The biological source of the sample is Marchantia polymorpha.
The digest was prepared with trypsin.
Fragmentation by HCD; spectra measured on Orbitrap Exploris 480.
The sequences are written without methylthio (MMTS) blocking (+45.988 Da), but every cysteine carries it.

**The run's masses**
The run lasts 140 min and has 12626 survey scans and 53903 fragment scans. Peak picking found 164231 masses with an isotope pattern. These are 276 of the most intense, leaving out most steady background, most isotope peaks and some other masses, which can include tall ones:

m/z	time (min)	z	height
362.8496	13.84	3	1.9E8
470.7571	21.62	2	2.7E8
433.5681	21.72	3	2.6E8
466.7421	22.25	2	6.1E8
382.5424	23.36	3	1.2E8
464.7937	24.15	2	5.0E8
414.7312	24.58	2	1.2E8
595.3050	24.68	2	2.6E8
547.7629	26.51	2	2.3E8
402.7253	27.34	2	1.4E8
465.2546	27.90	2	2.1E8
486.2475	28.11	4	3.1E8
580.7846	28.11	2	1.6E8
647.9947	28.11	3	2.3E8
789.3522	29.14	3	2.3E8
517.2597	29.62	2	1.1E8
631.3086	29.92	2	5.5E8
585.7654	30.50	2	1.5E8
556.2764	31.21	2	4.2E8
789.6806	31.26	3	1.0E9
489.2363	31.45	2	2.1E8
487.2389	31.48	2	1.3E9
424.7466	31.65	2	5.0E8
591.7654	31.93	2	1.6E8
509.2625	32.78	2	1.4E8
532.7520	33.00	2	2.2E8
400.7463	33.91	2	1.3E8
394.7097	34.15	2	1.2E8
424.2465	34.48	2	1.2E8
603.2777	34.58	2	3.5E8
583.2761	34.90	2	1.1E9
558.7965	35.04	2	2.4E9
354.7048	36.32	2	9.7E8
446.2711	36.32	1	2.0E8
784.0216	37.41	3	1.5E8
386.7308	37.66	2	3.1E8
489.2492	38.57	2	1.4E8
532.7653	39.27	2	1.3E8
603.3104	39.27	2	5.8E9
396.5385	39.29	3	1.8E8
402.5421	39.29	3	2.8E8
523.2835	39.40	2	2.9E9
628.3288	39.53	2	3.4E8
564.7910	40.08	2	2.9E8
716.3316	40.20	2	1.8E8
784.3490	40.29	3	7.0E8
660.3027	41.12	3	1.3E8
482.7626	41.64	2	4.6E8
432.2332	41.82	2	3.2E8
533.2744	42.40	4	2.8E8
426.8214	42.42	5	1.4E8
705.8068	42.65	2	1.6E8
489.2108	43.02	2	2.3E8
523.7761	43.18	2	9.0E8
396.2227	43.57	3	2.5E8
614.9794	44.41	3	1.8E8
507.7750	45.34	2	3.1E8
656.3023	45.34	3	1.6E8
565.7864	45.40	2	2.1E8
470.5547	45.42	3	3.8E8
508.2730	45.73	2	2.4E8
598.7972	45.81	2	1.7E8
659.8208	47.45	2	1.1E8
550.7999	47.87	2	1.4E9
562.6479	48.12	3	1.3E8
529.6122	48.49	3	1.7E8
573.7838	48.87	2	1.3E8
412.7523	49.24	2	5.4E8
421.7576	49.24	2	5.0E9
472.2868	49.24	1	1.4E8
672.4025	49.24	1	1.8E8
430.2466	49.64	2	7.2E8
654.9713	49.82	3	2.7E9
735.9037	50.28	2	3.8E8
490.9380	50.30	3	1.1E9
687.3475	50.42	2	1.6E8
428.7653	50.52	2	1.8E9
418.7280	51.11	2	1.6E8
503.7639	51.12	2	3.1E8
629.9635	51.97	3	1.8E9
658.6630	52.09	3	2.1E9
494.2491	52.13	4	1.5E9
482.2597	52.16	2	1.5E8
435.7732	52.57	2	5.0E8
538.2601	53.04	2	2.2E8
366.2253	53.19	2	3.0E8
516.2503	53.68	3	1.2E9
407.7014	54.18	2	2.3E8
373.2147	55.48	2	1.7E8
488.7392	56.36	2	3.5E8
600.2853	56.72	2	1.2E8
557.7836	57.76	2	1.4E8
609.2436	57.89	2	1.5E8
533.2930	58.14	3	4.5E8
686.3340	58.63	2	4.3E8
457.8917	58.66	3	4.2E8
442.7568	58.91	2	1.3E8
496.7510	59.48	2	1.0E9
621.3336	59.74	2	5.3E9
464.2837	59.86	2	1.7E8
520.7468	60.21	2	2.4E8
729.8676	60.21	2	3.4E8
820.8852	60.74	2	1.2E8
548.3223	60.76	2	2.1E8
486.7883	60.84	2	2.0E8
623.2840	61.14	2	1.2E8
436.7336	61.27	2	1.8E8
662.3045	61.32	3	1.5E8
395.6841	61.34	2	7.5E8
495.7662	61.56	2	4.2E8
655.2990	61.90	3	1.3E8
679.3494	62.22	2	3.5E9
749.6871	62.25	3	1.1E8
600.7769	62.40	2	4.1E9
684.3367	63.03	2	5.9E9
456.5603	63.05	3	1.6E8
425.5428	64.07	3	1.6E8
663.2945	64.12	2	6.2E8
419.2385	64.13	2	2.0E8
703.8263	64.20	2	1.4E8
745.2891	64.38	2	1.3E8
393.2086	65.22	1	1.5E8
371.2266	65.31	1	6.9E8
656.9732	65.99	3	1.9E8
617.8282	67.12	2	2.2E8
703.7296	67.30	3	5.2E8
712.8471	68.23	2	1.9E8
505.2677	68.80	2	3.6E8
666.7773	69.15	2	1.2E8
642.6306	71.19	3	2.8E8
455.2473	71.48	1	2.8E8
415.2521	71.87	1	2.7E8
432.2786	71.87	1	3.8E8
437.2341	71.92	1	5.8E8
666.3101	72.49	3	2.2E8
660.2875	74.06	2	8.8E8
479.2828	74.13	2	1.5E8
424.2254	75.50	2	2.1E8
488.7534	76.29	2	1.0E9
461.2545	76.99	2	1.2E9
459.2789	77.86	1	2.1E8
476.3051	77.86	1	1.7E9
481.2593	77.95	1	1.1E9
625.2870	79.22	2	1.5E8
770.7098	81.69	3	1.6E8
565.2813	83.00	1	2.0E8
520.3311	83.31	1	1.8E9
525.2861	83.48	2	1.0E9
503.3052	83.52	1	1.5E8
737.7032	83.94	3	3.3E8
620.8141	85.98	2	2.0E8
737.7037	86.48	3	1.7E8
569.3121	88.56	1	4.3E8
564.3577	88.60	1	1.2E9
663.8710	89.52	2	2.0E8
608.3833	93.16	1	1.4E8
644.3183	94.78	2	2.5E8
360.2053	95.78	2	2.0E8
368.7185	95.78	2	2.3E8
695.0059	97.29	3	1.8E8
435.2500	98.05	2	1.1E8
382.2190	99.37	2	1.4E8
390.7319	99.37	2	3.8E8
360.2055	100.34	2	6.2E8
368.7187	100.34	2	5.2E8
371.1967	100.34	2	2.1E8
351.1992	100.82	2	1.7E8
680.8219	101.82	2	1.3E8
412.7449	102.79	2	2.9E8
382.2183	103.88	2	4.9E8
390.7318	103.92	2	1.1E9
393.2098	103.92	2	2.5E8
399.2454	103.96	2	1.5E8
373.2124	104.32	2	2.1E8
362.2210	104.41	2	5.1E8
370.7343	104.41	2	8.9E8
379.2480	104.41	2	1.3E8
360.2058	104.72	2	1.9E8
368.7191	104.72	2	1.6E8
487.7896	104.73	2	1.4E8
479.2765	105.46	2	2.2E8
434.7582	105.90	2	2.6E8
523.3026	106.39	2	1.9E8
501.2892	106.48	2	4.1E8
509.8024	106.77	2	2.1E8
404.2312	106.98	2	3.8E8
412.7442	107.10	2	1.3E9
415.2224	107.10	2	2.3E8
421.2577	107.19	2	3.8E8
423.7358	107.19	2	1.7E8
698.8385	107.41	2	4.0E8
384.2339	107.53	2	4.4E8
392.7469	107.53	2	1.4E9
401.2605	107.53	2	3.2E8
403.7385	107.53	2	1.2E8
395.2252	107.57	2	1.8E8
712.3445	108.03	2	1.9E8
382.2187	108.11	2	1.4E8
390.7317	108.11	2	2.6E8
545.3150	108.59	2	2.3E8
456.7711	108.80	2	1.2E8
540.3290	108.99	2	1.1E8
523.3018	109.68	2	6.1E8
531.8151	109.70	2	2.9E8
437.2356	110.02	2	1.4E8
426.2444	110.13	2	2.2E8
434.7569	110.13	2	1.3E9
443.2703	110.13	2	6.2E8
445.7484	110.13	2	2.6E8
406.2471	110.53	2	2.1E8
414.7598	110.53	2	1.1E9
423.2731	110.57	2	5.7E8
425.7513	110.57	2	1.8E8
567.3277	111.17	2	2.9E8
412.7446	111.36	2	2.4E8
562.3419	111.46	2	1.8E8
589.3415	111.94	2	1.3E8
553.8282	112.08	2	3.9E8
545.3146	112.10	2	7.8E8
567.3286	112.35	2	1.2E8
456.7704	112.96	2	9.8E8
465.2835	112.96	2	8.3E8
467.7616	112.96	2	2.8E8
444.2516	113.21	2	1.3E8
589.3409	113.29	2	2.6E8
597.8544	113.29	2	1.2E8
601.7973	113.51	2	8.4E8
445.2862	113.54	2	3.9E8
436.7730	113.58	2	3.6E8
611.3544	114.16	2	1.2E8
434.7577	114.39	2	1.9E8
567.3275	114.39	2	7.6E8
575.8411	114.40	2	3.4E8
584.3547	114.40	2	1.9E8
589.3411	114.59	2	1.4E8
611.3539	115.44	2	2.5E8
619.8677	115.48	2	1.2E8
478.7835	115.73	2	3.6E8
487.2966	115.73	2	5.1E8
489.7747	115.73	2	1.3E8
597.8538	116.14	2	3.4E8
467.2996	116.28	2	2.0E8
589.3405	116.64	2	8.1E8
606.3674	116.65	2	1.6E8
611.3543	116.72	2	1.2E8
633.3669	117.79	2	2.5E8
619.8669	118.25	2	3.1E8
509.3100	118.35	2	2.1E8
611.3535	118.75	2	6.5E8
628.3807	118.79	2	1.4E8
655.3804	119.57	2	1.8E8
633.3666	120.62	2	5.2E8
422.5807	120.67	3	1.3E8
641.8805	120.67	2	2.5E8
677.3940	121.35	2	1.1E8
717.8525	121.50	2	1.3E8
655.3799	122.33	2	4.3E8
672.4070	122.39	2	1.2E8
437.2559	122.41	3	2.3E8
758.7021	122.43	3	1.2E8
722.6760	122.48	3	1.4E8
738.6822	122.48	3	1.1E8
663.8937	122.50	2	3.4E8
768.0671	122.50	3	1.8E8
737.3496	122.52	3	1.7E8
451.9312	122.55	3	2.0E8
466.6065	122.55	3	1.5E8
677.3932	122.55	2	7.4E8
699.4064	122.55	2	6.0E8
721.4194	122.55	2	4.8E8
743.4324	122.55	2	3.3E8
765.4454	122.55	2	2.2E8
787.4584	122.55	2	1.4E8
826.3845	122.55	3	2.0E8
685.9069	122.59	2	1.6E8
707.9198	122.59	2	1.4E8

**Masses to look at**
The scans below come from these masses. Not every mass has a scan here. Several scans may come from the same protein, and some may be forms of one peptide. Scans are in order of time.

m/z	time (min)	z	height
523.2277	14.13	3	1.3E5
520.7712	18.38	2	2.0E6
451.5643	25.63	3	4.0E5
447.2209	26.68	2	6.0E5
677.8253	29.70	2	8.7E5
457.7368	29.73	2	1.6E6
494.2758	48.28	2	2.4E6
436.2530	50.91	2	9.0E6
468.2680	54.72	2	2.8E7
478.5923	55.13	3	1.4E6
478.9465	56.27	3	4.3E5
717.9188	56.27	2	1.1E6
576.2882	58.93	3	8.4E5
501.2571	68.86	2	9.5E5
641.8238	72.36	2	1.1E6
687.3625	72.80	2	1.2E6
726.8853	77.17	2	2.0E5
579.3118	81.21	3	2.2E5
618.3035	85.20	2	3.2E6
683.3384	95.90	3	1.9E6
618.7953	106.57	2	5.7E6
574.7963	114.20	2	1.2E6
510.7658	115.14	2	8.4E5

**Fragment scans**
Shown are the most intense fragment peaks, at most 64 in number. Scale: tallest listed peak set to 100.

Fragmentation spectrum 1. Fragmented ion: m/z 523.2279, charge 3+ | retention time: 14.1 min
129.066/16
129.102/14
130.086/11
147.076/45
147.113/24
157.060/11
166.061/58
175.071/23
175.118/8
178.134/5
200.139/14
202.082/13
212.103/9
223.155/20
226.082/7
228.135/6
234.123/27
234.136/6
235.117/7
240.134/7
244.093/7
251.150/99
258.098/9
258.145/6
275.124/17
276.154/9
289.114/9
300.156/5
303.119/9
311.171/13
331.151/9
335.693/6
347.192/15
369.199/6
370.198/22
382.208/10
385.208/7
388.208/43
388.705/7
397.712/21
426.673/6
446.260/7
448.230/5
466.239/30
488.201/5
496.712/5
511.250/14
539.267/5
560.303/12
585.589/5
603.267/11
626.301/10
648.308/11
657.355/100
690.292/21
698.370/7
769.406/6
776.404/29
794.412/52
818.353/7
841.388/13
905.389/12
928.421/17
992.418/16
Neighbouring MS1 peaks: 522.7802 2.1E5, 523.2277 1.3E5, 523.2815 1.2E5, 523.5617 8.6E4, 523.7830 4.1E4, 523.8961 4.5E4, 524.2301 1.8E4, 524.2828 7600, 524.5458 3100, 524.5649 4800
Peak assignments: [(175.118, "y1 +R"), (369.199, "y3 +GH"), (603.267, "y5 +SM(ox)"), (690.292, "y6 +S"), (818.353, "y7 +Q"), (905.389, "y8 +S"), (992.418, "y9 +S"), (496.712, "y9(2+)"), (175.071, "b2 +SS"), (539.267, "y5-64"), (626.301, "y6-64"), (841.388, "y8-64"), (928.421, "y9-64"), (488.201, "y9-17(2+)"), (157.060, "b2-18"), (244.093, "b3-18"), (147.076, "a2")]
Interpretation: SSSSNLSSQSSM(ox)GHR
Posterior probability: 95%
Close rivals: none
Source protein: 1-phosphatidylinositol-3-phosphate 5-kinase (AXG93_4324s1170, A0A176VZV8)

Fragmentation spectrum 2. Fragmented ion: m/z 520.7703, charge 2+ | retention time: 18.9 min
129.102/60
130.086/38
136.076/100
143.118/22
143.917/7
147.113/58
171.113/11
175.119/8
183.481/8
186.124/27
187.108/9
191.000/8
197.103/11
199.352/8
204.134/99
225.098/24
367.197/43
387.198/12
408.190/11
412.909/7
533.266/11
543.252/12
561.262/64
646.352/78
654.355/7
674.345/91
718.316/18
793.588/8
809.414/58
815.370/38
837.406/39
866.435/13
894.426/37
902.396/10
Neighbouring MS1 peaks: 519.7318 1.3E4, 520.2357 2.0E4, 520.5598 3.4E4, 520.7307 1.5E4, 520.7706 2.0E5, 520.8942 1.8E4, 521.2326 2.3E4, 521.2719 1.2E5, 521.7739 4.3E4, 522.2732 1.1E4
Peak assignments: [(147.113, "y1 +K"), (204.134, "y2 +G"), (367.197, "y3 +Y"), (387.198, "b3 +RTE"), (561.262, "b5 +SS"), (674.345, "b6 +I"), (837.406, "b7 +Y"), (894.426, "b8 +G"), (129.102, "y1-18"), (130.086, "y1-17"), (186.124, "y2-18"), (187.108, "y2-17"), (543.252, "b5-18"), (533.266, "a5"), (646.352, "a6"), (809.414, "a7"), (866.435, "a8"), (136.076, "immonium Y")]
Interpretation: RTESSIYGK
Posterior probability: 95%
Close rivals: none
Source protein: 1-phosphatidylinositol-3-phosphate 5-kinase (AXG93_4324s1170, A0A176VZV8)

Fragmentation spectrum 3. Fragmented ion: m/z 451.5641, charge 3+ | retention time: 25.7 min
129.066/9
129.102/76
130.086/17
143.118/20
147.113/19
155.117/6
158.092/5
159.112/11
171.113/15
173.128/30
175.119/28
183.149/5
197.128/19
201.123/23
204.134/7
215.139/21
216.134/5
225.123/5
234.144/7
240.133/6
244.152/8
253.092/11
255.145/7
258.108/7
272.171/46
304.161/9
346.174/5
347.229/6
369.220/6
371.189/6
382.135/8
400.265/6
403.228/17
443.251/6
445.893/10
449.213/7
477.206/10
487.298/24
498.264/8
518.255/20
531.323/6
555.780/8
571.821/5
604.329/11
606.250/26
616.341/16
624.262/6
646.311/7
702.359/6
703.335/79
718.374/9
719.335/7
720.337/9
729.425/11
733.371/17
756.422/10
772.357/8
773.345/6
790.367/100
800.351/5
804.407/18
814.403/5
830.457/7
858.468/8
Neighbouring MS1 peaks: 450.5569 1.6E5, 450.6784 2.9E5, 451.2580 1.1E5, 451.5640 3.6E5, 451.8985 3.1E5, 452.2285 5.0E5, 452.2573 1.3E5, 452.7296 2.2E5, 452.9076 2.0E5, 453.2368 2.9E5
Peak assignments: [(175.119, "y1 +R"), (272.171, "y2 +P"), (400.265, "y3 +K"), (487.298, "y4 +S"), (244.152, "y4(2+)"), (616.341, "y5 +E"), (729.425, "y6 +I"), (858.468, "y7 +E"), (498.264, "y8(2+) +H"), (555.780, "y9(2+) +D"), (624.262, "b5"), (158.092, "y1-17"), (255.145, "y2-17"), (225.123, "b2-18"), (606.250, "b5-18"), (719.335, "b6-18"), (215.139, "a2"), (445.893, "prec-17(3+)"), (382.135, "int DHE")]
Interpretation: ELDHEIESKPR
Posterior probability: 99%
Close rivals: none
Source protein: 1-phosphatidylinositol-3-phosphate 5-kinase (AXG93_4324s1170, A0A176VZV8)

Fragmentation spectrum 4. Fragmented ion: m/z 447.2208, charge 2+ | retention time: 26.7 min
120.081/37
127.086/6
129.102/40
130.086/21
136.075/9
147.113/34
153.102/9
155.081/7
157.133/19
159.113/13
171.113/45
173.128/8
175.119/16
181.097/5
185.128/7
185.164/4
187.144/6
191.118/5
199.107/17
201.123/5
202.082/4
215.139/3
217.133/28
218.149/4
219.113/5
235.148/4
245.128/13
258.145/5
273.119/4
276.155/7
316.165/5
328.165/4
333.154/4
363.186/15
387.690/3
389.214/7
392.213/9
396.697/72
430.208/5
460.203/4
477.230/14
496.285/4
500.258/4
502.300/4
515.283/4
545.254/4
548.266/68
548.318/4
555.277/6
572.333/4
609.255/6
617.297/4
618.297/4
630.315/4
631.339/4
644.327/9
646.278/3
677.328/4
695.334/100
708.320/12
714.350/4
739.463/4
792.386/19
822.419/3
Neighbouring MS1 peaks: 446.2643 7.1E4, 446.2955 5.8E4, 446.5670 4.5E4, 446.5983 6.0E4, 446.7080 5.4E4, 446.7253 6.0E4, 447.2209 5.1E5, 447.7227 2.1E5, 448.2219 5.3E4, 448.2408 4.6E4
Peak assignments: [(147.113, "y1 +K"), (276.155, "y2 +E"), (363.186, "y3 +S"), (477.230, "y4 +N"), (548.266, "y5 +A"), (695.334, "y6 +F"), (792.386, "y7 +P"), (396.697, "y7(2+)"), (199.107, "b2 +TP"), (129.102, "y1-18"), (130.086, "y1-17"), (258.145, "y2-18"), (460.203, "y4-17"), (677.328, "y6-18"), (387.690, "y7-18(2+)"), (181.097, "b2-18"), (328.165, "b3-18"), (171.113, "a2"), (191.118, "int FA-28"), (202.082, "int NS"), (217.133, "int PF-28"), (219.113, "int FA"), (245.128, "int PF"), (273.119, "int ANS"), (316.165, "int PFA"), (333.154, "int FAN"), (430.208, "int PFAN"), (646.278, "int PFANSE"), (120.081, "immonium F")]
Interpretation: TPFANSEK
Posterior probability: 99%
Close rivals: none
Source protein: Glycosyltransferase 2-like domain-containing protein (AXG93_4697s1320, A0A176VR72)

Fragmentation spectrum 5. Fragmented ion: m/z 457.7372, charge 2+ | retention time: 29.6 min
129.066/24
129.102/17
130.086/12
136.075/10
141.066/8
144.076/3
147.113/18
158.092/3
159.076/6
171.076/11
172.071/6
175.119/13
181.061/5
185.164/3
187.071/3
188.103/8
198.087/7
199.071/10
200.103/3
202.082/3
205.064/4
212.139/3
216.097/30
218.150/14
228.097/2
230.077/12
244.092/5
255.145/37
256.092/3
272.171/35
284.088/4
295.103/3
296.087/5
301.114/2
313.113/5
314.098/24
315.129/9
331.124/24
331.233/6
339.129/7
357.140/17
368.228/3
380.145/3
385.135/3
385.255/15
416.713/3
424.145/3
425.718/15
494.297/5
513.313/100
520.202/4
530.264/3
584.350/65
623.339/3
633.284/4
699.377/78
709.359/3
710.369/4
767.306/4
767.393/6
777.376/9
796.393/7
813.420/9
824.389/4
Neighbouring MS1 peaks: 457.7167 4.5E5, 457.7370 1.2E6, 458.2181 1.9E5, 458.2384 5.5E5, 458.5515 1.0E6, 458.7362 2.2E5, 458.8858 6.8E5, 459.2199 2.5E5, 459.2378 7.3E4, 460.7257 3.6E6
Peak assignments: [(175.119, "y1 +R"), (272.171, "y2 +P"), (385.255, "y3 +I"), (513.313, "y5 +GA"), (584.350, "y6 +A"), (699.377, "y7 +D"), (813.420, "y8 +N"), (216.097, "b2 +TN"), (331.124, "b3 +D"), (158.092, "y1-17"), (255.145, "y2-17"), (368.228, "y3-17"), (796.393, "y8-17"), (198.087, "b2-18"), (199.071, "b2-17"), (313.113, "b3-18"), (314.098, "b3-17"), (385.135, "b4-17"), (188.103, "a2"), (129.066, "int AG"), (159.076, "int DA-28"), (187.071, "int DA"), (200.103, "int AGA"), (202.082, "int ND-28"), (230.077, "int ND"), (244.092, "int DAG"), (301.114, "int NDA"), (315.129, "int DAGA")]
Interpretation: TNDAGAIPR
Posterior probability: 99%
Close rivals: none
Source protein: 1-phosphatidylinositol-3-phosphate 5-kinase (AXG93_4324s1170, A0A176VZV8)

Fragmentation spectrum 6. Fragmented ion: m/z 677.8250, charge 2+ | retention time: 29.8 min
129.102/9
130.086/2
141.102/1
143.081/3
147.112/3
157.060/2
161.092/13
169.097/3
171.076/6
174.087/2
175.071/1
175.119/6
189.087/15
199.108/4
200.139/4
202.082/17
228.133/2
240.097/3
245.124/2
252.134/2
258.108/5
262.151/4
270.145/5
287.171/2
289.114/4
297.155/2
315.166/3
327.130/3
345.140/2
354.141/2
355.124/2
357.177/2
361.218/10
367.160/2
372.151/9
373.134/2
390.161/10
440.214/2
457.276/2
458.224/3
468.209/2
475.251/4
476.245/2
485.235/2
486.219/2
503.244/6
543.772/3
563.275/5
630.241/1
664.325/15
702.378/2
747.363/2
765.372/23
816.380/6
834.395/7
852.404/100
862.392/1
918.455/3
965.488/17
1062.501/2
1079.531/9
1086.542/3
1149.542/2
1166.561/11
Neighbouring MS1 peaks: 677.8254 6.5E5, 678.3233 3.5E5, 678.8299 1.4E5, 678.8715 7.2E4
Peak assignments: [(175.119, "y1 +R"), (262.151, "y2 +S"), (361.218, "y3 +V"), (476.245, "y4 +D"), (563.275, "y5 +S"), (664.325, "y6 +T"), (765.372, "y7 +T"), (852.404, "y8 +S"), (965.488, "y9 +I"), (1079.531, "y10 +N"), (1166.561, "y11 +S"), (189.087, "b2 +TS"), (390.161, "b4 +SN"), (503.244, "b5 +I"), (245.124, "y2-17"), (747.363, "y7-18"), (834.395, "y8-18"), (1062.501, "y10-17"), (1149.542, "y11-17"), (171.076, "b2-18"), (258.108, "b3-18"), (372.151, "b4-18"), (373.134, "b4-17"), (485.235, "b5-18"), (486.219, "b5-17"), (161.092, "a2"), (475.251, "a5"), (157.060, "int SS-18"), (174.087, "int SN-28"), (175.071, "int SS"), (200.139, "int NI-28"), (202.082, "int SN"), (228.133, "int NI"), (289.114, "int SSN"), (297.155, "int SNI-18"), (315.166, "int SNI")]
Interpretation: TSSNISTTSDVSR
Posterior probability: 99%
Close rivals: none
Source protein: 1-phosphatidylinositol-3-phosphate 5-kinase (AXG93_4324s1170, A0A176VZV8)

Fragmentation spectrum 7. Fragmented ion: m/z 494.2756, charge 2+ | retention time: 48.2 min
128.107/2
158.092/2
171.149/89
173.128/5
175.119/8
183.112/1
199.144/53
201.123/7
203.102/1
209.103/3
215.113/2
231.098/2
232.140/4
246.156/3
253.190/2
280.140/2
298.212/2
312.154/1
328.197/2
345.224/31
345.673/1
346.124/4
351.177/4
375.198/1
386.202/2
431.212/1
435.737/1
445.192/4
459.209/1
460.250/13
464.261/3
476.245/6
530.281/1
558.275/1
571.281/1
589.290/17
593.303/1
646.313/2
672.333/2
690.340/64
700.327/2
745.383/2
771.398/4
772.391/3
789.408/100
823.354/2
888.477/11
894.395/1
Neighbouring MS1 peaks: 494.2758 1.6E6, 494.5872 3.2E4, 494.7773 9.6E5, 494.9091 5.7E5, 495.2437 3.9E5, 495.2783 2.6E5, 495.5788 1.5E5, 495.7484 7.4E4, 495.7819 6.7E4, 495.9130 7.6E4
Peak assignments: [(175.119, "y1 +R"), (232.140, "y2 +G"), (345.224, "y3 +I"), (460.250, "y4 +D"), (589.290, "y5 +E"), (690.340, "y6 +T"), (345.673, "y6(2+)"), (789.408, "y7 +V"), (888.477, "y8 +V"), (199.144, "b2 +VV"), (298.212, "b3 +V"), (158.092, "y1-17"), (215.113, "y2-17"), (328.197, "y3-17"), (571.281, "y5-18"), (672.333, "y6-18"), (771.398, "y7-18"), (386.202, "y7-18(2+)"), (435.737, "y8-18(2+)"), (171.149, "a2"), (173.128, "int VT-28"), (183.112, "int VT-18"), (201.123, "int VT"), (203.102, "int TE-28"), (231.098, "int TE"), (346.124, "int TED"), (445.192, "int VTED"), (459.209, "int TEDI")]
Interpretation: VVVTEDIGR
Posterior probability: 99%
Close rivals: none
Source protein: Alpha-MPP (AXG93_2931s1140, A0A176VX73)

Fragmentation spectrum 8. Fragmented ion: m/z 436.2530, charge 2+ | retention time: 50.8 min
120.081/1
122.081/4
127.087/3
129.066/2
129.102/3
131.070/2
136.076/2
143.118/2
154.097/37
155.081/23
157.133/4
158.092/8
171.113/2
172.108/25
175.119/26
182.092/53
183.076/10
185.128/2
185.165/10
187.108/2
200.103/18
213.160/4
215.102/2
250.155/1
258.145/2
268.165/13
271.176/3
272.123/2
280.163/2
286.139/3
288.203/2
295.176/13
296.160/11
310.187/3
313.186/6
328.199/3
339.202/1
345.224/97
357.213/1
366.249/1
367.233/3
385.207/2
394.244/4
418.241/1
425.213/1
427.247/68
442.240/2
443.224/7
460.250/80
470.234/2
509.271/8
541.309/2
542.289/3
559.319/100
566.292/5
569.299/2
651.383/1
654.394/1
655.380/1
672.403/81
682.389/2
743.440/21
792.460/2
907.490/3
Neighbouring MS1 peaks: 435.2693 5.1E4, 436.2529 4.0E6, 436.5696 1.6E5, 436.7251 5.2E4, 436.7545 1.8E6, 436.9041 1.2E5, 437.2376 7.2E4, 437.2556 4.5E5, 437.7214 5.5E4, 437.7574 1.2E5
Peak assignments: [(175.119, "y1 +R"), (288.203, "y2 +L"), (345.224, "y3 +G"), (460.250, "y4 +D"), (559.319, "y5 +V"), (280.163, "y5(2+)"), (672.403, "y6 +I"), (743.440, "y7 +A"), (200.103, "b2 +QA"), (313.186, "b3 +I"), (158.092, "y1-17"), (271.176, "y2-17"), (328.199, "y3-17"), (442.240, "y4-18"), (443.224, "y4-17"), (541.309, "y5-18"), (542.289, "y5-17"), (654.394, "y6-18"), (655.380, "y6-17"), (182.092, "b2-18"), (183.076, "b2-17"), (295.176, "b3-18"), (296.160, "b3-17"), (394.244, "b4-18"), (509.271, "b5-18"), (566.292, "b6-18"), (172.108, "a2"), (427.247, "prec-18(2+)"), (143.118, "int GL-28"), (157.133, "int AI-28"), (171.113, "int GL"), (185.128, "int AI"), (185.165, "int IV-28"), (187.108, "int VD-28"), (213.160, "int IV"), (215.102, "int VD"), (272.123, "int VDG"), (286.139, "int DGL"), (385.207, "int IVDG")]
Interpretation: QAIVDGLR
Posterior probability: 99%
Close rivals: none
Source protein: Band 7 domain-containing protein (AXG93_2931s1000, A0A176VVM3)

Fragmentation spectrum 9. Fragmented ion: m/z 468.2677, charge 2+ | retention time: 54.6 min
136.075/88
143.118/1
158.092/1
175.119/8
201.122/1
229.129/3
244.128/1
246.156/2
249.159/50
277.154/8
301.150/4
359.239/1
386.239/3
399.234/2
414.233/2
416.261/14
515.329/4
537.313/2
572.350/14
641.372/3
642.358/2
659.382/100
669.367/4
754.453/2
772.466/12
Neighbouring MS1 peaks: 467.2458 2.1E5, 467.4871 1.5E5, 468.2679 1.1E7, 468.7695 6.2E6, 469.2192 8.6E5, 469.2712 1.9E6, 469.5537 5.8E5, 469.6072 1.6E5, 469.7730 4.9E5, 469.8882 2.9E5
Peak assignments: [(175.119, "y1 +R"), (246.156, "y2 +A"), (359.239, "y3 +I"), (416.261, "y4 +G"), (515.329, "y5 +V"), (572.350, "y6 +G"), (659.382, "y7 +S"), (772.466, "y8 +L"), (277.154, "b2 +YL"), (158.092, "y1-17"), (229.129, "y2-17"), (399.234, "y4-17"), (641.372, "y7-18"), (642.358, "y7-17"), (754.453, "y8-18"), (249.159, "a2"), (201.122, "int LS"), (244.128, "int SGV"), (301.150, "int SGVG"), (136.075, "immonium Y")]
Interpretation: YLSGVGIAR
Posterior probability: 99%
Close rivals: none
Source protein: Band 7 domain-containing protein (AXG93_2931s1000, A0A176VVM3)

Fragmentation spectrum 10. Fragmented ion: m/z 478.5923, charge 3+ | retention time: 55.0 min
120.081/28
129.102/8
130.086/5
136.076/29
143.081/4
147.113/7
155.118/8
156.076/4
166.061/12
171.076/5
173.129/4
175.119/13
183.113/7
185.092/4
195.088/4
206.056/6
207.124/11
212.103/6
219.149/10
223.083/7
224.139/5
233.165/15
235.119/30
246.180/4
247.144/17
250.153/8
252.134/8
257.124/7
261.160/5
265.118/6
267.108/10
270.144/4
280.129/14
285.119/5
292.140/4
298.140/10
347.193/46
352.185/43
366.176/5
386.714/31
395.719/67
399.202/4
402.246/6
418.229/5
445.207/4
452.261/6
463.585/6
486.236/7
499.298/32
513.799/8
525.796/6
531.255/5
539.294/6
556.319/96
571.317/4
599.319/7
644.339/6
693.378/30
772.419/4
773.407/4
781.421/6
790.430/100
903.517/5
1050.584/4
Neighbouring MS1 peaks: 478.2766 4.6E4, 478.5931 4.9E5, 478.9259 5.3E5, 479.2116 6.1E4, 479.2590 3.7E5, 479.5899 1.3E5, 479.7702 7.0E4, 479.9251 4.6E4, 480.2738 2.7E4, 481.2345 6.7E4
Peak assignments: [(175.119, "y1 +R"), (402.246, "y4 +GAV"), (499.298, "y5 +P"), (250.153, "y5(2+)"), (556.319, "y6 +G"), (693.378, "y7 +H"), (347.193, "y7(2+)"), (790.430, "y8 +P"), (395.719, "y8(2+)"), (903.517, "y9 +I"), (452.261, "y9(2+)"), (1050.584, "y10 +F"), (525.796, "y10(2+)"), (285.119, "b3 +NS(-h2o)T"), (531.255, "b5 +VF"), (644.339, "b6 +I"), (539.294, "y6-17"), (773.407, "y8-17"), (166.061, "b2-18"), (267.108, "b3-18"), (366.176, "b4-18"), (156.076, "a2"), (257.124, "a3"), (143.081, "int S(-h2o)T-28"), (171.076, "int S(-h2o)T"), (195.088, "int HG"), (207.124, "int PH-28"), (212.103, "int GPG"), (219.149, "int VF-28"), (233.165, "int FI-28"), (235.119, "int PH"), (247.144, "int VF"), (252.134, "int S(-h2o)TV-18"), (261.160, "int FI"), (270.144, "int S(-h2o)TV"), (292.140, "int PHG"), (120.081, "immonium F")]
Interpretation: NS(-h2o)TVFIPHGPGAVR
Posterior probability: 75%
Close rivals: NST(-h2o)VFIPHGPGAVR [10%]
Source protein: Band 7 domain-containing protein (AXG93_2931s1000, A0A176VVM3)

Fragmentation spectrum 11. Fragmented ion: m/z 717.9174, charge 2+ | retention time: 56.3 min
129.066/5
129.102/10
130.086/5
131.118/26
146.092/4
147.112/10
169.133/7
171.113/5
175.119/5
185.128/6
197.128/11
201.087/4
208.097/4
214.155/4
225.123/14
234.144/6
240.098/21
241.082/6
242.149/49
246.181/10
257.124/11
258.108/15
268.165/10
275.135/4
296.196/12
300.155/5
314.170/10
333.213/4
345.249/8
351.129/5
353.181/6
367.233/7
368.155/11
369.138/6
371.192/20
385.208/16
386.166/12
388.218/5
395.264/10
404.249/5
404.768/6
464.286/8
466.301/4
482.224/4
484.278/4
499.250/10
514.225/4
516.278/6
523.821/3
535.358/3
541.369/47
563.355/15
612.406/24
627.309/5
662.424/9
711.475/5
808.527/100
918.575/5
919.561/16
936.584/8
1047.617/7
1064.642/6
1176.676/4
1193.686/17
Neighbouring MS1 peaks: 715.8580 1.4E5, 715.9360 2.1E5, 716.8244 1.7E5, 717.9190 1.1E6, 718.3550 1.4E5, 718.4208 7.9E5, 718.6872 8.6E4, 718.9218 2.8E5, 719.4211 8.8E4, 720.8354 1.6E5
Peak assignments: [(147.112, "y1 +K"), (246.181, "y2 +V"), (345.249, "y3 +V"), (541.369, "y5 +PV"), (612.406, "y6 +A"), (711.475, "y7 +V"), (808.527, "y8 +P"), (404.768, "y8(2+)"), (936.584, "y9 +Q"), (1064.642, "y10 +Q"), (1193.686, "y11 +E"), (242.149, "b2 +LQ"), (371.192, "b3 +E"), (499.250, "b4 +Q"), (627.309, "b5 +Q"), (129.102, "y1-18"), (130.086, "y1-17"), (919.561, "y9-17"), (1047.617, "y10-17"), (225.123, "b2-17"), (353.181, "b3-18"), (482.224, "b4-17"), (214.155, "a2"), (169.133, "int PV-28"), (171.113, "int VA"), (197.128, "int PV"), (240.098, "int QE-18"), (257.124, "int QQ"), (258.108, "int QE"), (268.165, "int PVA"), (296.196, "int PVV"), (367.233, "int VAPV"), (368.155, "int QEQ-18"), (386.166, "int QEQ"), (395.264, "int PVVV"), (464.286, "int PVAPV"), (514.225, "int QEQQ"), (563.355, "int PVAPVV")]
Interpretation: LQEQQPVAPVVVK
Posterior probability: 99%
Close rivals: none
Source protein: Glycosyltransferase 2-like domain-containing protein (AXG93_4697s1320, A0A176VR72)

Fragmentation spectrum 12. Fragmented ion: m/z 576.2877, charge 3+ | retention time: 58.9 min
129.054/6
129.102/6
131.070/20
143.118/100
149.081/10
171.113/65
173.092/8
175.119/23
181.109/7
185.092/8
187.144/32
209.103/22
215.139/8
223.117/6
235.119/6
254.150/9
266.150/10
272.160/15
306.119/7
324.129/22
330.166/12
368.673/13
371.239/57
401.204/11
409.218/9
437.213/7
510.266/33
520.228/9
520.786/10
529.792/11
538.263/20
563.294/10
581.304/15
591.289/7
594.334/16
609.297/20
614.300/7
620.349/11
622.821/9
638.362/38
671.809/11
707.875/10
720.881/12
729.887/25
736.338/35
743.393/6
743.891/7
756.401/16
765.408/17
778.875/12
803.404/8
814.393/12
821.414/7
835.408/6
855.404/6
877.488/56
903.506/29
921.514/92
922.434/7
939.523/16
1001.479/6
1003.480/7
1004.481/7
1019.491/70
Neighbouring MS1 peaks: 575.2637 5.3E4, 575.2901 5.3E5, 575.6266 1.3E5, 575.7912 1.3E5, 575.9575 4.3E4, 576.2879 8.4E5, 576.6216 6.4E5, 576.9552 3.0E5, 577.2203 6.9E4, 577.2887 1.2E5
Peak assignments: [(175.119, "y1 +R"), (371.239, "y3 +PV"), (736.338, "y6 +PTS(ph)"), (368.673, "y6(2+)"), (835.408, "y7 +V"), (922.434, "y8 +S"), (1019.491, "y9 +P"), (614.300, "y11(2+) +AH"), (671.809, "y12(2+) +D"), (778.875, "y14(2+) +TI"), (814.393, "y15(2+) +A"), (171.113, "b2 +VA"), (272.160, "b3 +T"), (520.228, "y4-18"), (638.362, "y6-98"), (921.514, "y9-98"), (1001.479, "y9-18"), (529.792, "y10-98(2+)"), (622.821, "y12-98(2+)"), (729.887, "y14-98(2+)"), (765.408, "y15-98(2+)"), (254.150, "b3-18"), (143.118, "a2"), (173.092, "int AT"), (181.109, "int AH-28"), (185.092, "int PS"), (187.144, "int TI-28"), (209.103, "int AH"), (215.139, "int TI"), (235.119, "int HP"), (324.129, "int DAH"), (330.166, "int TID"), (401.204, "int ATID"), (437.213, "int IDAH")]
Interpretation: VATIDAHPSVPTS(ph)PVR
Posterior probability: 95%
Close rivals: VATIDAHPSVPT(ph)SPVR [5%]
Source protein: 1-phosphatidylinositol-3-phosphate 5-kinase (AXG93_4324s1170, A0A176VZV8)

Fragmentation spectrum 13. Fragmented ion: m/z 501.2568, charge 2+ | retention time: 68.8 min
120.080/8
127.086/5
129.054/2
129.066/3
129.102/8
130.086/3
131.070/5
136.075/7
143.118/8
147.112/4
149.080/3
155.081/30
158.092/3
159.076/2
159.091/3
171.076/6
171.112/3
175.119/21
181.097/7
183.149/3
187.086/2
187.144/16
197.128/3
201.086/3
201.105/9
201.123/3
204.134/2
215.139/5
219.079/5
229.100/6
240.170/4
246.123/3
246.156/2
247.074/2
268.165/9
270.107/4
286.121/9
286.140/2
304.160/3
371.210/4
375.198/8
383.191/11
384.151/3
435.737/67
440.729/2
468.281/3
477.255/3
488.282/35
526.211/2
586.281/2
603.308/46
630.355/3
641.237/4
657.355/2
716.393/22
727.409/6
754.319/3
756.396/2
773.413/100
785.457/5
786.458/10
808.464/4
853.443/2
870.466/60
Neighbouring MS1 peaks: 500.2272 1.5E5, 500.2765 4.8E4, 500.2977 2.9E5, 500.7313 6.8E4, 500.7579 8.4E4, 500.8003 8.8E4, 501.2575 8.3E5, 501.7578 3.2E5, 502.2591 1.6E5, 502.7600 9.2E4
Peak assignments: [(175.119, "y1 +R"), (304.160, "y2 +E"), (375.198, "y3 +A"), (488.282, "y4 +L"), (603.308, "y5 +D"), (716.393, "y6 +I"), (773.413, "y7 +G"), (870.466, "y8 +P"), (435.737, "y8(2+)"), (229.100, "b2 +MP"), (286.121, "b3 +G"), (158.092, "y1-17"), (586.281, "y5-17"), (853.443, "y8-17"), (201.105, "a2"), (127.086, "int PG-28"), (143.118, "int GI-28"), (155.081, "int PG"), (171.112, "int GI"), (201.086, "int AE"), (268.165, "int PGI"), (286.140, "int GID"), (383.191, "int PGID")]
Interpretation: MPGIDLAER
Posterior probability: 99%
Close rivals: none
Source protein: 1-phosphatidylinositol-3-phosphate 5-kinase (AXG93_4324s1170, A0A176VZV8)

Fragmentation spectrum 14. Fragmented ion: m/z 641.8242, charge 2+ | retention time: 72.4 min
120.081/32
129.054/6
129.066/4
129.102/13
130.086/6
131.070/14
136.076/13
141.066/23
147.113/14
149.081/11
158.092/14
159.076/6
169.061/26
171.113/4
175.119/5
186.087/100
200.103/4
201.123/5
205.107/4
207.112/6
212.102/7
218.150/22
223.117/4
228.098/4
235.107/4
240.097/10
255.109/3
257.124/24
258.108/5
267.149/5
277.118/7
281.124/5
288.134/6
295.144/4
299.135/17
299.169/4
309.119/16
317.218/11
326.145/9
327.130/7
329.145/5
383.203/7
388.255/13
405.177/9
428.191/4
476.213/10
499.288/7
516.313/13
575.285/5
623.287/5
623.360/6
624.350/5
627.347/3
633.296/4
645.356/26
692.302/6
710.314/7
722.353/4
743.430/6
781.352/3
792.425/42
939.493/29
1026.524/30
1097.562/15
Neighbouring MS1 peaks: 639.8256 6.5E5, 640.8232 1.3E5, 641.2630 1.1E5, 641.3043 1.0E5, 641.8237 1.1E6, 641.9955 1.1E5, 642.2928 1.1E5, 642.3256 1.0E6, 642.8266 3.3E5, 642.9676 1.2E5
Peak assignments: [(147.113, "y1 +K"), (218.150, "y2 +A"), (317.218, "y3 +V"), (388.255, "y4 +A"), (516.313, "y5 +Q"), (645.356, "y6 +E"), (792.425, "y7 +F"), (939.493, "y8 +F"), (1026.524, "y9 +S"), (1097.562, "y10 +A"), (186.087, "b2 +AN"), (257.124, "b3 +A"), (129.102, "y1-18"), (130.086, "y1-17"), (201.123, "y2-17"), (499.288, "y5-17"), (627.347, "y6-18"), (169.061, "b2-17"), (240.097, "b3-17"), (326.145, "b4-18"), (327.130, "b4-17"), (158.092, "a2"), (141.066, "int AS-18"), (159.076, "int AS"), (171.113, "int AV"), (200.103, "int QA"), (207.112, "int SF-28"), (235.107, "int SF"), (258.108, "int EQ"), (267.149, "int FF-28"), (277.118, "int FE"), (295.144, "int FF"), (299.169, "int QAV"), (329.145, "int EQA"), (405.177, "int FEQ"), (476.213, "int FEQA"), (120.081, "immonium F")]
Interpretation: ANASFFEQAVAK
Posterior probability: 99%
Close rivals: none
Source protein: 1-phosphatidylinositol-3-phosphate 5-kinase (AXG93_4324s1170, A0A176VZV8)

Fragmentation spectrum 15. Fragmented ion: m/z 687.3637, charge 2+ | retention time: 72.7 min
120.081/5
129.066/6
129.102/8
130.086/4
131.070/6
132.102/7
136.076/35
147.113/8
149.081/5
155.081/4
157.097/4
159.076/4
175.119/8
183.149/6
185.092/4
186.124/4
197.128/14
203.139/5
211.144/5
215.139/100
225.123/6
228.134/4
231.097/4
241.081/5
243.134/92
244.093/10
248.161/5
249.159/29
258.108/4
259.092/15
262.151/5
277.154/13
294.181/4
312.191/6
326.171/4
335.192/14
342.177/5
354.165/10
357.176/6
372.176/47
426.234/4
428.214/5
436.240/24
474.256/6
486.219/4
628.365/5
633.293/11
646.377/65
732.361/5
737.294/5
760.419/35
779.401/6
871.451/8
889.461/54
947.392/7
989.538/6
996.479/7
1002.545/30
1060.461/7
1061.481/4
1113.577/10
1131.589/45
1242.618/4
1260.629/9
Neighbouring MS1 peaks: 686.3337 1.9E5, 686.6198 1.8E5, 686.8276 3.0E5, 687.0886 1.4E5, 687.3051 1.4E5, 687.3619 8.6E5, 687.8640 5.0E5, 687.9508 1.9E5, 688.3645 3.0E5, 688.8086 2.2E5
Peak assignments: [(147.113, "y1 +K"), (248.161, "y2 +T"), (335.192, "y3 +S"), (436.240, "y4 +T"), (646.377, "y6 +PL"), (760.419, "y7 +N"), (889.461, "y8 +E"), (1002.545, "y9 +I"), (1131.589, "y10 +E"), (1260.629, "y11 +E"), (243.134, "b2 +LE"), (372.176, "b3 +E"), (129.102, "y1-18"), (130.086, "y1-17"), (628.365, "y6-18"), (871.451, "y8-18"), (1113.577, "y10-18"), (1242.618, "y11-18"), (225.123, "b2-18"), (354.165, "b3-18"), (215.139, "a2"), (183.149, "int PL-28"), (211.144, "int PL"), (231.097, "int EE-28"), (241.081, "int EE-18"), (244.093, "int EN"), (259.092, "int EE"), (294.181, "int PLT-18"), (312.191, "int PLT"), (357.176, "int IEN"), (426.234, "int NPLT"), (486.219, "int EIEN")]
Interpretation: LEEIENPLTSTK
Posterior probability: 90%
Close rivals: none
Source protein: 1-phosphatidylinositol-3-phosphate 5-kinase (AXG93_4324s1170, A0A176VZV8)

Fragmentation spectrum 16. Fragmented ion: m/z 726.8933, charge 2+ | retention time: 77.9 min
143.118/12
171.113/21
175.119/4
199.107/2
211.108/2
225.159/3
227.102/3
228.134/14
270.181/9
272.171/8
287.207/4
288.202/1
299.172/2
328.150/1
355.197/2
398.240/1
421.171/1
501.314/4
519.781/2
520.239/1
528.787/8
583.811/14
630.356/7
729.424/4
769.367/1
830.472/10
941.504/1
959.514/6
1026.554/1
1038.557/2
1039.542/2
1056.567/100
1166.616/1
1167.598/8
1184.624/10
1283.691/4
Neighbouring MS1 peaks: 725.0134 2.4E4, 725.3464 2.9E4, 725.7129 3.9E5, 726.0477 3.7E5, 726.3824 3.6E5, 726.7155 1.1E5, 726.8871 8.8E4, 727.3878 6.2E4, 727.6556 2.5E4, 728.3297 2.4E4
Peak assignments: [(175.119, "y1 +R"), (272.171, "y2 +P"), (1026.554, "y10"), (270.181, "a3")]
Interpretation: IPSQGALLLDGDPR with an M+1 precursor
Posterior probability: 40%
Close rivals: none
Source protein: 1-phosphatidylinositol-3-phosphate 5-kinase (AXG93_4324s1170, A0A176VZV8), if the peptide is right

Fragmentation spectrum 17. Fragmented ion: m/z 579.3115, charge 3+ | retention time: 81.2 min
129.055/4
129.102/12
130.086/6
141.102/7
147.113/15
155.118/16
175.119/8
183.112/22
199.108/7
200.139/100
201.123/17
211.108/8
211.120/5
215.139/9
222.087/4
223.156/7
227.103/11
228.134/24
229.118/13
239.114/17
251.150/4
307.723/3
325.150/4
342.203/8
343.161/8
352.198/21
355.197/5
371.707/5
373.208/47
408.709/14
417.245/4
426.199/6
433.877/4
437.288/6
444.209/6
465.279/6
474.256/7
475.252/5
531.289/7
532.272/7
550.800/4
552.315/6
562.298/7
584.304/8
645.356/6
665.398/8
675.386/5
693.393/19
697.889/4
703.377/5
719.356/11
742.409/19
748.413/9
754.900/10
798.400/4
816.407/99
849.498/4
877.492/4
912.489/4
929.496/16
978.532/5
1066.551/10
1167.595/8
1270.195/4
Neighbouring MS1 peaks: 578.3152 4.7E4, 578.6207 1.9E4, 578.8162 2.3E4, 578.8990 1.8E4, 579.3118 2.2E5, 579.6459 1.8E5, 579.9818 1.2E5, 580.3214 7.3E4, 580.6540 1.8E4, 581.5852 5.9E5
Peak assignments: [(147.113, "y1 +K"), (373.208, "y3 +PE"), (474.256, "y4 +T"), (719.356, "y7 +GST"), (816.407, "y8 +P"), (408.709, "y8(2+)"), (929.496, "y9 +L"), (1066.551, "y10 +H"), (1167.595, "y11 +T"), (584.304, "y11(2+)"), (754.900, "y14(2+) +DLL"), (228.134, "b2 +NL"), (343.161, "b3 +D"), (129.102, "y1-18"), (130.086, "y1-17"), (355.197, "y3-18"), (229.118, "y4-17(2+)"), (798.400, "y8-18"), (211.108, "b2-17"), (325.150, "b3-18"), (200.139, "a2"), (199.108, "int TP"), (211.120, "int TH-28"), (215.139, "int LT"), (223.156, "int HL-28"), (227.103, "int PE"), (239.114, "int TH"), (251.150, "int HL"), (342.203, "int LDL"), (352.198, "int LTH"), (444.209, "int PGSTT"), (465.279, "int LLTH")]
Interpretation: NLDLLTHLPGSTTPEK
Posterior probability: 99%
Close rivals: none
Source protein: 1-phosphatidylinositol-3-phosphate 5-kinase (AXG93_4324s1170, A0A176VZV8)

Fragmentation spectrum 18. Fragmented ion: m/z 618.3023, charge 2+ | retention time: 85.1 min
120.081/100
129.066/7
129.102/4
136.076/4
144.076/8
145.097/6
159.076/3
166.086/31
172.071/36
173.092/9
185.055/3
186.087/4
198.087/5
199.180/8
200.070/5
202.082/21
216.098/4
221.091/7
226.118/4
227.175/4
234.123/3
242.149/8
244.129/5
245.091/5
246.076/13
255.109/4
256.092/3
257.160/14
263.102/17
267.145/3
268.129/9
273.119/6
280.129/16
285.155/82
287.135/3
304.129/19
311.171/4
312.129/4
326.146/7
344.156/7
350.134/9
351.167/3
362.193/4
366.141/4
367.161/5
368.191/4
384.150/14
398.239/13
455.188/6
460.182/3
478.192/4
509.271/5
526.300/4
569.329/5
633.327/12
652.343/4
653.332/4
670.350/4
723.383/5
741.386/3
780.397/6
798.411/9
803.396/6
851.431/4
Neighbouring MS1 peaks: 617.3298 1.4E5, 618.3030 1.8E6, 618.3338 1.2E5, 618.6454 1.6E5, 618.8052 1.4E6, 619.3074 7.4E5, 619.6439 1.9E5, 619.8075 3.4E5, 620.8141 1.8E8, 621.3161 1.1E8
Peak assignments: [(166.086, "y1 +F"), (280.129, "y2 +N"), (367.161, "y3 +S"), (172.071, "b2 +NG"), (285.155, "b3 +L"), (398.239, "b4 +L"), (526.300, "b5 +Q"), (670.350, "b7 +GS"), (741.386, "b8 +A"), (798.411, "b9 +G"), (263.102, "y2-17"), (350.134, "y3-17"), (478.192, "y5-17"), (267.145, "b3-18"), (268.129, "b3-17"), (509.271, "b5-17"), (652.343, "b7-18"), (723.383, "b8-18"), (780.397, "b9-18"), (851.431, "b10-18"), (144.076, "a2"), (257.160, "a3"), (129.066, "int AG"), (159.076, "int SA"), (186.087, "int QG"), (198.087, "int GSA-18"), (199.180, "int LL-28"), (202.082, "int SN"), (216.098, "int GSA"), (227.175, "int LL"), (242.149, "int LQ"), (255.109, "int QGS-18"), (273.119, "int QGS"), (287.135, "int SAGA"), (344.156, "int QGSA"), (120.081, "immonium F")]
Interpretation: NGLLQGSAGASNF
Posterior probability: 99%
Close rivals: none
Source protein: Band 7 domain-containing protein (AXG93_2931s1000, A0A176VVM3)

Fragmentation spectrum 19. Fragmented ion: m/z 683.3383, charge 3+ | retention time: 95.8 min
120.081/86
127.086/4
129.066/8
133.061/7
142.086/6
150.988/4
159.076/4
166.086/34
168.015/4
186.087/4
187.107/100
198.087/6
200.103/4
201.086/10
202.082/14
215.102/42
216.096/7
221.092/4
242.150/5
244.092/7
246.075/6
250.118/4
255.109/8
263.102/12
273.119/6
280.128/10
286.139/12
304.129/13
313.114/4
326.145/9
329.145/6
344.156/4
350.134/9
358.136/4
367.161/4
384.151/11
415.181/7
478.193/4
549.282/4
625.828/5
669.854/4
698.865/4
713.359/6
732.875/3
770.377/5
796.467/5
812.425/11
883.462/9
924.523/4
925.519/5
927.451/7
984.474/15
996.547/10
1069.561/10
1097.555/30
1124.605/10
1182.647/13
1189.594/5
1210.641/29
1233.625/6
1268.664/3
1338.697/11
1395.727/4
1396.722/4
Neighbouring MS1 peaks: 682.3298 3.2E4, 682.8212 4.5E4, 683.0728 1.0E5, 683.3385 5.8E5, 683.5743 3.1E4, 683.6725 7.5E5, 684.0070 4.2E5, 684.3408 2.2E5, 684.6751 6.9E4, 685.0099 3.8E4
Compared with scan 18, this peptide measures about 812.40 Da heavier. Shared peaks include that scan's y1, y2 and y3. Moved by the same mass: scan 18's b2 to 984.474 (b9 here), b3 to 1097.555 (b10 here), b4 to 1210.641 (b11 here), b5 to 1338.697 (b12 here).
Peak assignments: [(166.086, "y1 +F"), (280.128, "y2 +N"), (367.161, "y3 +S"), (215.102, "b2 +DV"), (286.139, "b3 +A"), (415.181, "b4 +E"), (812.425, "b7 +QIR"), (927.451, "b8 +N(deam)"), (984.474, "b9 +G"), (1097.555, "b10 +L"), (549.282, "b10(2+)"), (1210.641, "b11 +L"), (1338.697, "b12 +Q"), (669.854, "b12(2+)"), (1395.727, "b13 +G"), (263.102, "y2-17"), (350.134, "y3-17"), (478.193, "y5-17"), (732.875, "b14-18(2+)"), (187.107, "a2"), (1069.561, "a10"), (1182.647, "a11"), (129.066, "int AG"), (159.076, "int SA"), (186.087, "int QG"), (198.087, "int GSA-18"), (200.103, "int AGA"), (201.086, "int AE"), (202.082, "int SN"), (216.096, "int GSA"), (242.150, "int QI"), (255.109, "int QGS-18"), (273.119, "int QGS"), (329.145, "int AEQ"), (344.156, "int QGSA"), (120.081, "immonium F"), (1396.722, "b13 13C")]
Interpretation: DVAEQIRN(deam)GLLQGSAGASNF
Posterior probability: 98%
Close rivals: none
Source protein: Band 7 domain-containing protein (AXG93_2931s1000, A0A176VVM3)

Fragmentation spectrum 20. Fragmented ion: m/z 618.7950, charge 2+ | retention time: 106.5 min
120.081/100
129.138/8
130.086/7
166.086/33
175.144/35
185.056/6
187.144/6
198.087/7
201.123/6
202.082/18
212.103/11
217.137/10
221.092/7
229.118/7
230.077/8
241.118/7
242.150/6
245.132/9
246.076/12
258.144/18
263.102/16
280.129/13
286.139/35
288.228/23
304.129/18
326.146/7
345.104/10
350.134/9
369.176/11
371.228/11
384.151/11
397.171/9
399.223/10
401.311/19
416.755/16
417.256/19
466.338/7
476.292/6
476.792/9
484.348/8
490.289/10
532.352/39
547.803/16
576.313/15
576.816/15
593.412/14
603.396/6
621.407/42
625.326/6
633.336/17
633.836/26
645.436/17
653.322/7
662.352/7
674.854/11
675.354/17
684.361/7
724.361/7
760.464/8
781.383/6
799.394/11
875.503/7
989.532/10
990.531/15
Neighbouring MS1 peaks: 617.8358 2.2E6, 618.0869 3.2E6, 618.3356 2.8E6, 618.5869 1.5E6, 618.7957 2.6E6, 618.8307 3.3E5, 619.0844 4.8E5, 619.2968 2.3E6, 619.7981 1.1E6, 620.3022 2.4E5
Compared with scan 18, this peptide measures about 0.99 Da heavier. Shared peaks include scan 18's y1 and y2. Shifted by that mass: that scan's b3 to 286.139, b4 to 399.223, b9 to 799.394.
Peak assignments: [(166.086, "y1 +F"), (280.129, "y2 +N"), (286.139, "b3 +N(deam)GL"), (399.223, "b4 +L"), (799.394, "b9"), (263.102, "y2-17"), (350.134, "y3-17"), (653.322, "b7-18"), (724.361, "b8-18"), (781.383, "b9-18"), (258.144, "a3"), (371.228, "a4"), (120.081, "immonium F")]
Interpretation: N(deam)GLLQGSAGASNF
Posterior probability: 85%
Close rivals: none
Source protein: Band 7 domain-containing protein (AXG93_2931s1000, A0A176VVM3)

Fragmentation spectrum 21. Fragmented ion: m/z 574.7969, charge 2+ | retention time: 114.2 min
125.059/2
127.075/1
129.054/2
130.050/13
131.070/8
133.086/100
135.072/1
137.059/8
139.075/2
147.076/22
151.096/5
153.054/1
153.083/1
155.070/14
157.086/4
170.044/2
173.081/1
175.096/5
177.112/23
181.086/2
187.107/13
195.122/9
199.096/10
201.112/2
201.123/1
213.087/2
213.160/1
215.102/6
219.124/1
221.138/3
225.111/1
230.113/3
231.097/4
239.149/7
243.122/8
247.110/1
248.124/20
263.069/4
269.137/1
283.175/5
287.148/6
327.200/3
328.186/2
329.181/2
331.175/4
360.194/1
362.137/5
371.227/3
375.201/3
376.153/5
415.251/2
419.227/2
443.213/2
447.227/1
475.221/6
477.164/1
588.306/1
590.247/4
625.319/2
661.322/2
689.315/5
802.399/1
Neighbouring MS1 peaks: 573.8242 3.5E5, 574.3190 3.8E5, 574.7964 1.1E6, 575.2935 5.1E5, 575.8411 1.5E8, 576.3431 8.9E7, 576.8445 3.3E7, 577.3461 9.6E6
Peak assignments: [(147.076, "y1 +Q"), (248.124, "y2 +T"), (215.102, "b2 +DV"), (328.186, "b3 +L"), (443.213, "b4 +D"), (590.247, "b5 +M(ox)"), (689.315, "b6 +V"), (802.399, "b7 +L"), (130.050, "y1-17"), (230.113, "y2-18"), (231.097, "y2-17"), (329.181, "y3-18"), (625.319, "b6-64"), (187.107, "a2"), (661.322, "a6"), (360.194, "int M(ox)VL"), (362.137, "int DM(ox)V"), (376.153, "int LDM(ox)"), (475.221, "int VLDM(ox)")]
Interpretation: DVLDM(ox)VLVTQ
Posterior probability: 99%
Close rivals: none
Source protein: Band 7 domain-containing protein (AXG93_2931s1000, A0A176VVM3)

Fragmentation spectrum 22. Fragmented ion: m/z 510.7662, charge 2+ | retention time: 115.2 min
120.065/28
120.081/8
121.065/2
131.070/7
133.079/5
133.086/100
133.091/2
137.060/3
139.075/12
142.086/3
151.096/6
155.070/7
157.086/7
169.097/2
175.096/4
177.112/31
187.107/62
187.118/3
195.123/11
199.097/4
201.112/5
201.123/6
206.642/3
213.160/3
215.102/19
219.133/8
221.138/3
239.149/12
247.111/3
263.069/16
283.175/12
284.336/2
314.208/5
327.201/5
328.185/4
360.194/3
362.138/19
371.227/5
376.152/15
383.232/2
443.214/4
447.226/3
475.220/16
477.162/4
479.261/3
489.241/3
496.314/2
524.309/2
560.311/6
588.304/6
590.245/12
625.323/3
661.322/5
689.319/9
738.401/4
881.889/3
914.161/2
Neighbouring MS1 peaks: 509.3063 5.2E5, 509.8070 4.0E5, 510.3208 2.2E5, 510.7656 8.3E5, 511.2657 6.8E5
Compared with scan 21, the neutral mass is about 128.06 Da lighter. Shared peaks include that scan's b2, b3, b4, b5 and b6. Shifted by that mass: scan 21's y2 to 120.065 (y1 here).
Peak assignments: [(120.065, "y1 +T"), (219.133, "y2 +V"), (215.102, "b2 +DV"), (328.185, "b3 +L"), (443.214, "b4 +D"), (590.245, "b5 +M(ox)"), (689.319, "b6 +V"), (201.123, "y2-18"), (314.208, "y3-18"), (560.311, "y5-18"), (625.323, "b6-64"), (738.401, "b7-64"), (187.107, "a2"), (661.322, "a6"), (360.194, "int M(ox)VL"), (362.138, "int DM(ox)V"), (376.152, "int LDM(ox)"), (475.220, "int VLDM(ox)")]
Interpretation: DVLDM(ox)VLVT
Posterior probability: 99%
Close rivals: none
Source protein: Band 7 domain-containing protein (AXG93_2931s1000, A0A176VVM3)

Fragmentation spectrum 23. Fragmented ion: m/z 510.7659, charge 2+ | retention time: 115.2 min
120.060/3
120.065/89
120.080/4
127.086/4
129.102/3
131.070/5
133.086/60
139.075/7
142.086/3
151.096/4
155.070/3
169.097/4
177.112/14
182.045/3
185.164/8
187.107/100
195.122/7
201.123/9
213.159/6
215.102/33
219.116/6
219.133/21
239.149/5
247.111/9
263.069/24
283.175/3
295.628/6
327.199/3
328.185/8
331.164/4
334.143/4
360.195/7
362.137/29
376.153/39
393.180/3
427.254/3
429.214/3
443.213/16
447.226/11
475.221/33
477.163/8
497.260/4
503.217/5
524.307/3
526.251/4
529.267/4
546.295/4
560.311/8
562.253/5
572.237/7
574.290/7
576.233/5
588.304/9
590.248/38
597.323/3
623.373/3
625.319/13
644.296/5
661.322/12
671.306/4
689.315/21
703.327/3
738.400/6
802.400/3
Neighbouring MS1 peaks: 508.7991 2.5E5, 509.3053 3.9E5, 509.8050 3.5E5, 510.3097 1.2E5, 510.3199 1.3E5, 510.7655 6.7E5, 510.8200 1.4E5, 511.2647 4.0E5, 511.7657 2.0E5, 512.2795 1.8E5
Same precursor as scan 22 and at about the same time. Shared peaks include scan 22's b2, b3, b4, b5, b6, y1 and y2.
Peak assignments: [(120.065, "y1 +T"), (219.133, "y2 +V"), (215.102, "b2 +DV"), (328.185, "b3 +L"), (443.213, "b4 +D"), (590.248, "b5 +M(ox)"), (689.315, "b6 +V"), (802.400, "b7 +L"), (201.123, "y2-18"), (560.311, "y5-18"), (526.251, "b5-64"), (572.237, "b5-18"), (625.319, "b6-64"), (671.306, "b6-18"), (738.400, "b7-64"), (187.107, "a2"), (562.253, "a5"), (661.322, "a6"), (185.164, "int VL-28"), (213.159, "int VL"), (219.116, "int M(ox)V-28"), (247.111, "int M(ox)V"), (263.069, "int DM(ox)"), (360.195, "int M(ox)VL"), (362.137, "int DM(ox)V"), (376.153, "int LDM(ox)"), (475.221, "int VLDM(ox)")]
Interpretation: DVLDM(ox)VLVT
Posterior probability: 99%
Close rivals: none
Source protein: Band 7 domain-containing protein (AXG93_2931s1000, A0A176VVM3)

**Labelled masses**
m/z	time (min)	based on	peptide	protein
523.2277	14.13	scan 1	SSSSNLSSQSSM(ox)GHR	1-phosphatidylinositol-3-phosphate 5-kinase (A0A176VZV8)
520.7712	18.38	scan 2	RTESSIYGK	1-phosphatidylinositol-3-phosphate 5-kinase (A0A176VZV8)
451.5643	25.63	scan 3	ELDHEIESKPR	1-phosphatidylinositol-3-phosphate 5-kinase (A0A176VZV8)
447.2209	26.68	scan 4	TPFANSEK	Glycosyltransferase 2-like domain-containing protein (A0A176VR72)
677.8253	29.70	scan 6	TSSNISTTSDVSR	1-phosphatidylinositol-3-phosphate 5-kinase (A0A176VZV8)
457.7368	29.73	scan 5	TNDAGAIPR	1-phosphatidylinositol-3-phosphate 5-kinase (A0A176VZV8)
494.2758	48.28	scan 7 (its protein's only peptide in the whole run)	VVVTEDIGR	Alpha-MPP (A0A176VX73) (rests on one peptide)
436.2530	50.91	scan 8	QAIVDGLR	Band 7 domain-containing protein (A0A176VVM3)
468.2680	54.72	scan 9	YLSGVGIAR	Band 7 domain-containing protein (A0A176VVM3)
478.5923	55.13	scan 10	NS(-h2o)TVFIPHGPGAVR (site uncertain)	Band 7 domain-containing protein (A0A176VVM3)
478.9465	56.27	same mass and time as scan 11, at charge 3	LQEQQPVAPVVVK	Glycosyltransferase 2-like domain-containing protein (A0A176VR72)
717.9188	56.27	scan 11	LQEQQPVAPVVVK	Glycosyltransferase 2-like domain-containing protein (A0A176VR72)
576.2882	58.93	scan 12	VATIDAHPSVPTS(ph)PVR (site uncertain)	1-phosphatidylinositol-3-phosphate 5-kinase (A0A176VZV8)
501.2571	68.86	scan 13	MPGIDLAER	1-phosphatidylinositol-3-phosphate 5-kinase (A0A176VZV8)
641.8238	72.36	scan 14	ANASFFEQAVAK	1-phosphatidylinositol-3-phosphate 5-kinase (A0A176VZV8)
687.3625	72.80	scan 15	LEEIENPLTSTK	1-phosphatidylinositol-3-phosphate 5-kinase (A0A176VZV8)
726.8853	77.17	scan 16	IPSQGALLLDGDPR with an M+1 precursor (only a guess)	1-phosphatidylinositol-3-phosphate 5-kinase (A0A176VZV8), if the peptide is right
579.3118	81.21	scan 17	NLDLLTHLPGSTTPEK	1-phosphatidylinositol-3-phosphate 5-kinase (A0A176VZV8)
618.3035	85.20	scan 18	NGLLQGSAGASNF	Band 7 domain-containing protein (A0A176VVM3)
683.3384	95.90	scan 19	DVAEQIRN(deam)GLLQGSAGASNF	Band 7 domain-containing protein (A0A176VVM3)
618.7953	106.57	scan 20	N(deam)GLLQGSAGASNF	Band 7 domain-containing protein (A0A176VVM3)
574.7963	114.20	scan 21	DVLDM(ox)VLVTQ	Band 7 domain-containing protein (A0A176VVM3)
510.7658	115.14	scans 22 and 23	DVLDM(ox)VLVT	Band 7 domain-containing protein (A0A176VVM3)

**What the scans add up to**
- Scans 1, 2, 3, 5, 6, 12, 13, 14, 15 and 17: 10 peptides of 1-phosphatidylinositol-3-phosphate 5-kinase (AXG93_4324s1170, A0A176VZV8). These scans cover residues 207-217, 223-237, 251-259, 1237-1245, 1355-1363, 1442-1473, 1493-1505 and 1600-1623 of its 1945 residues. Scan 16 may belong here too.
- Scans 4 and 11: 2 peptides of Glycosyltransferase 2-like domain-containing protein (AXG93_4697s1320, A0A176VR72). These scans cover residues 40-47 and 624-636 of its 692 residues.
- Scans 8, 9, 10, 18, 19, 20, 21, 22 and 23: 7 peptides of Band 7 domain-containing protein (AXG93_2931s1000, A0A176VVM3). These scans cover residues 189-197, 200-207, 224-233 and 247-280 of its 280 residues.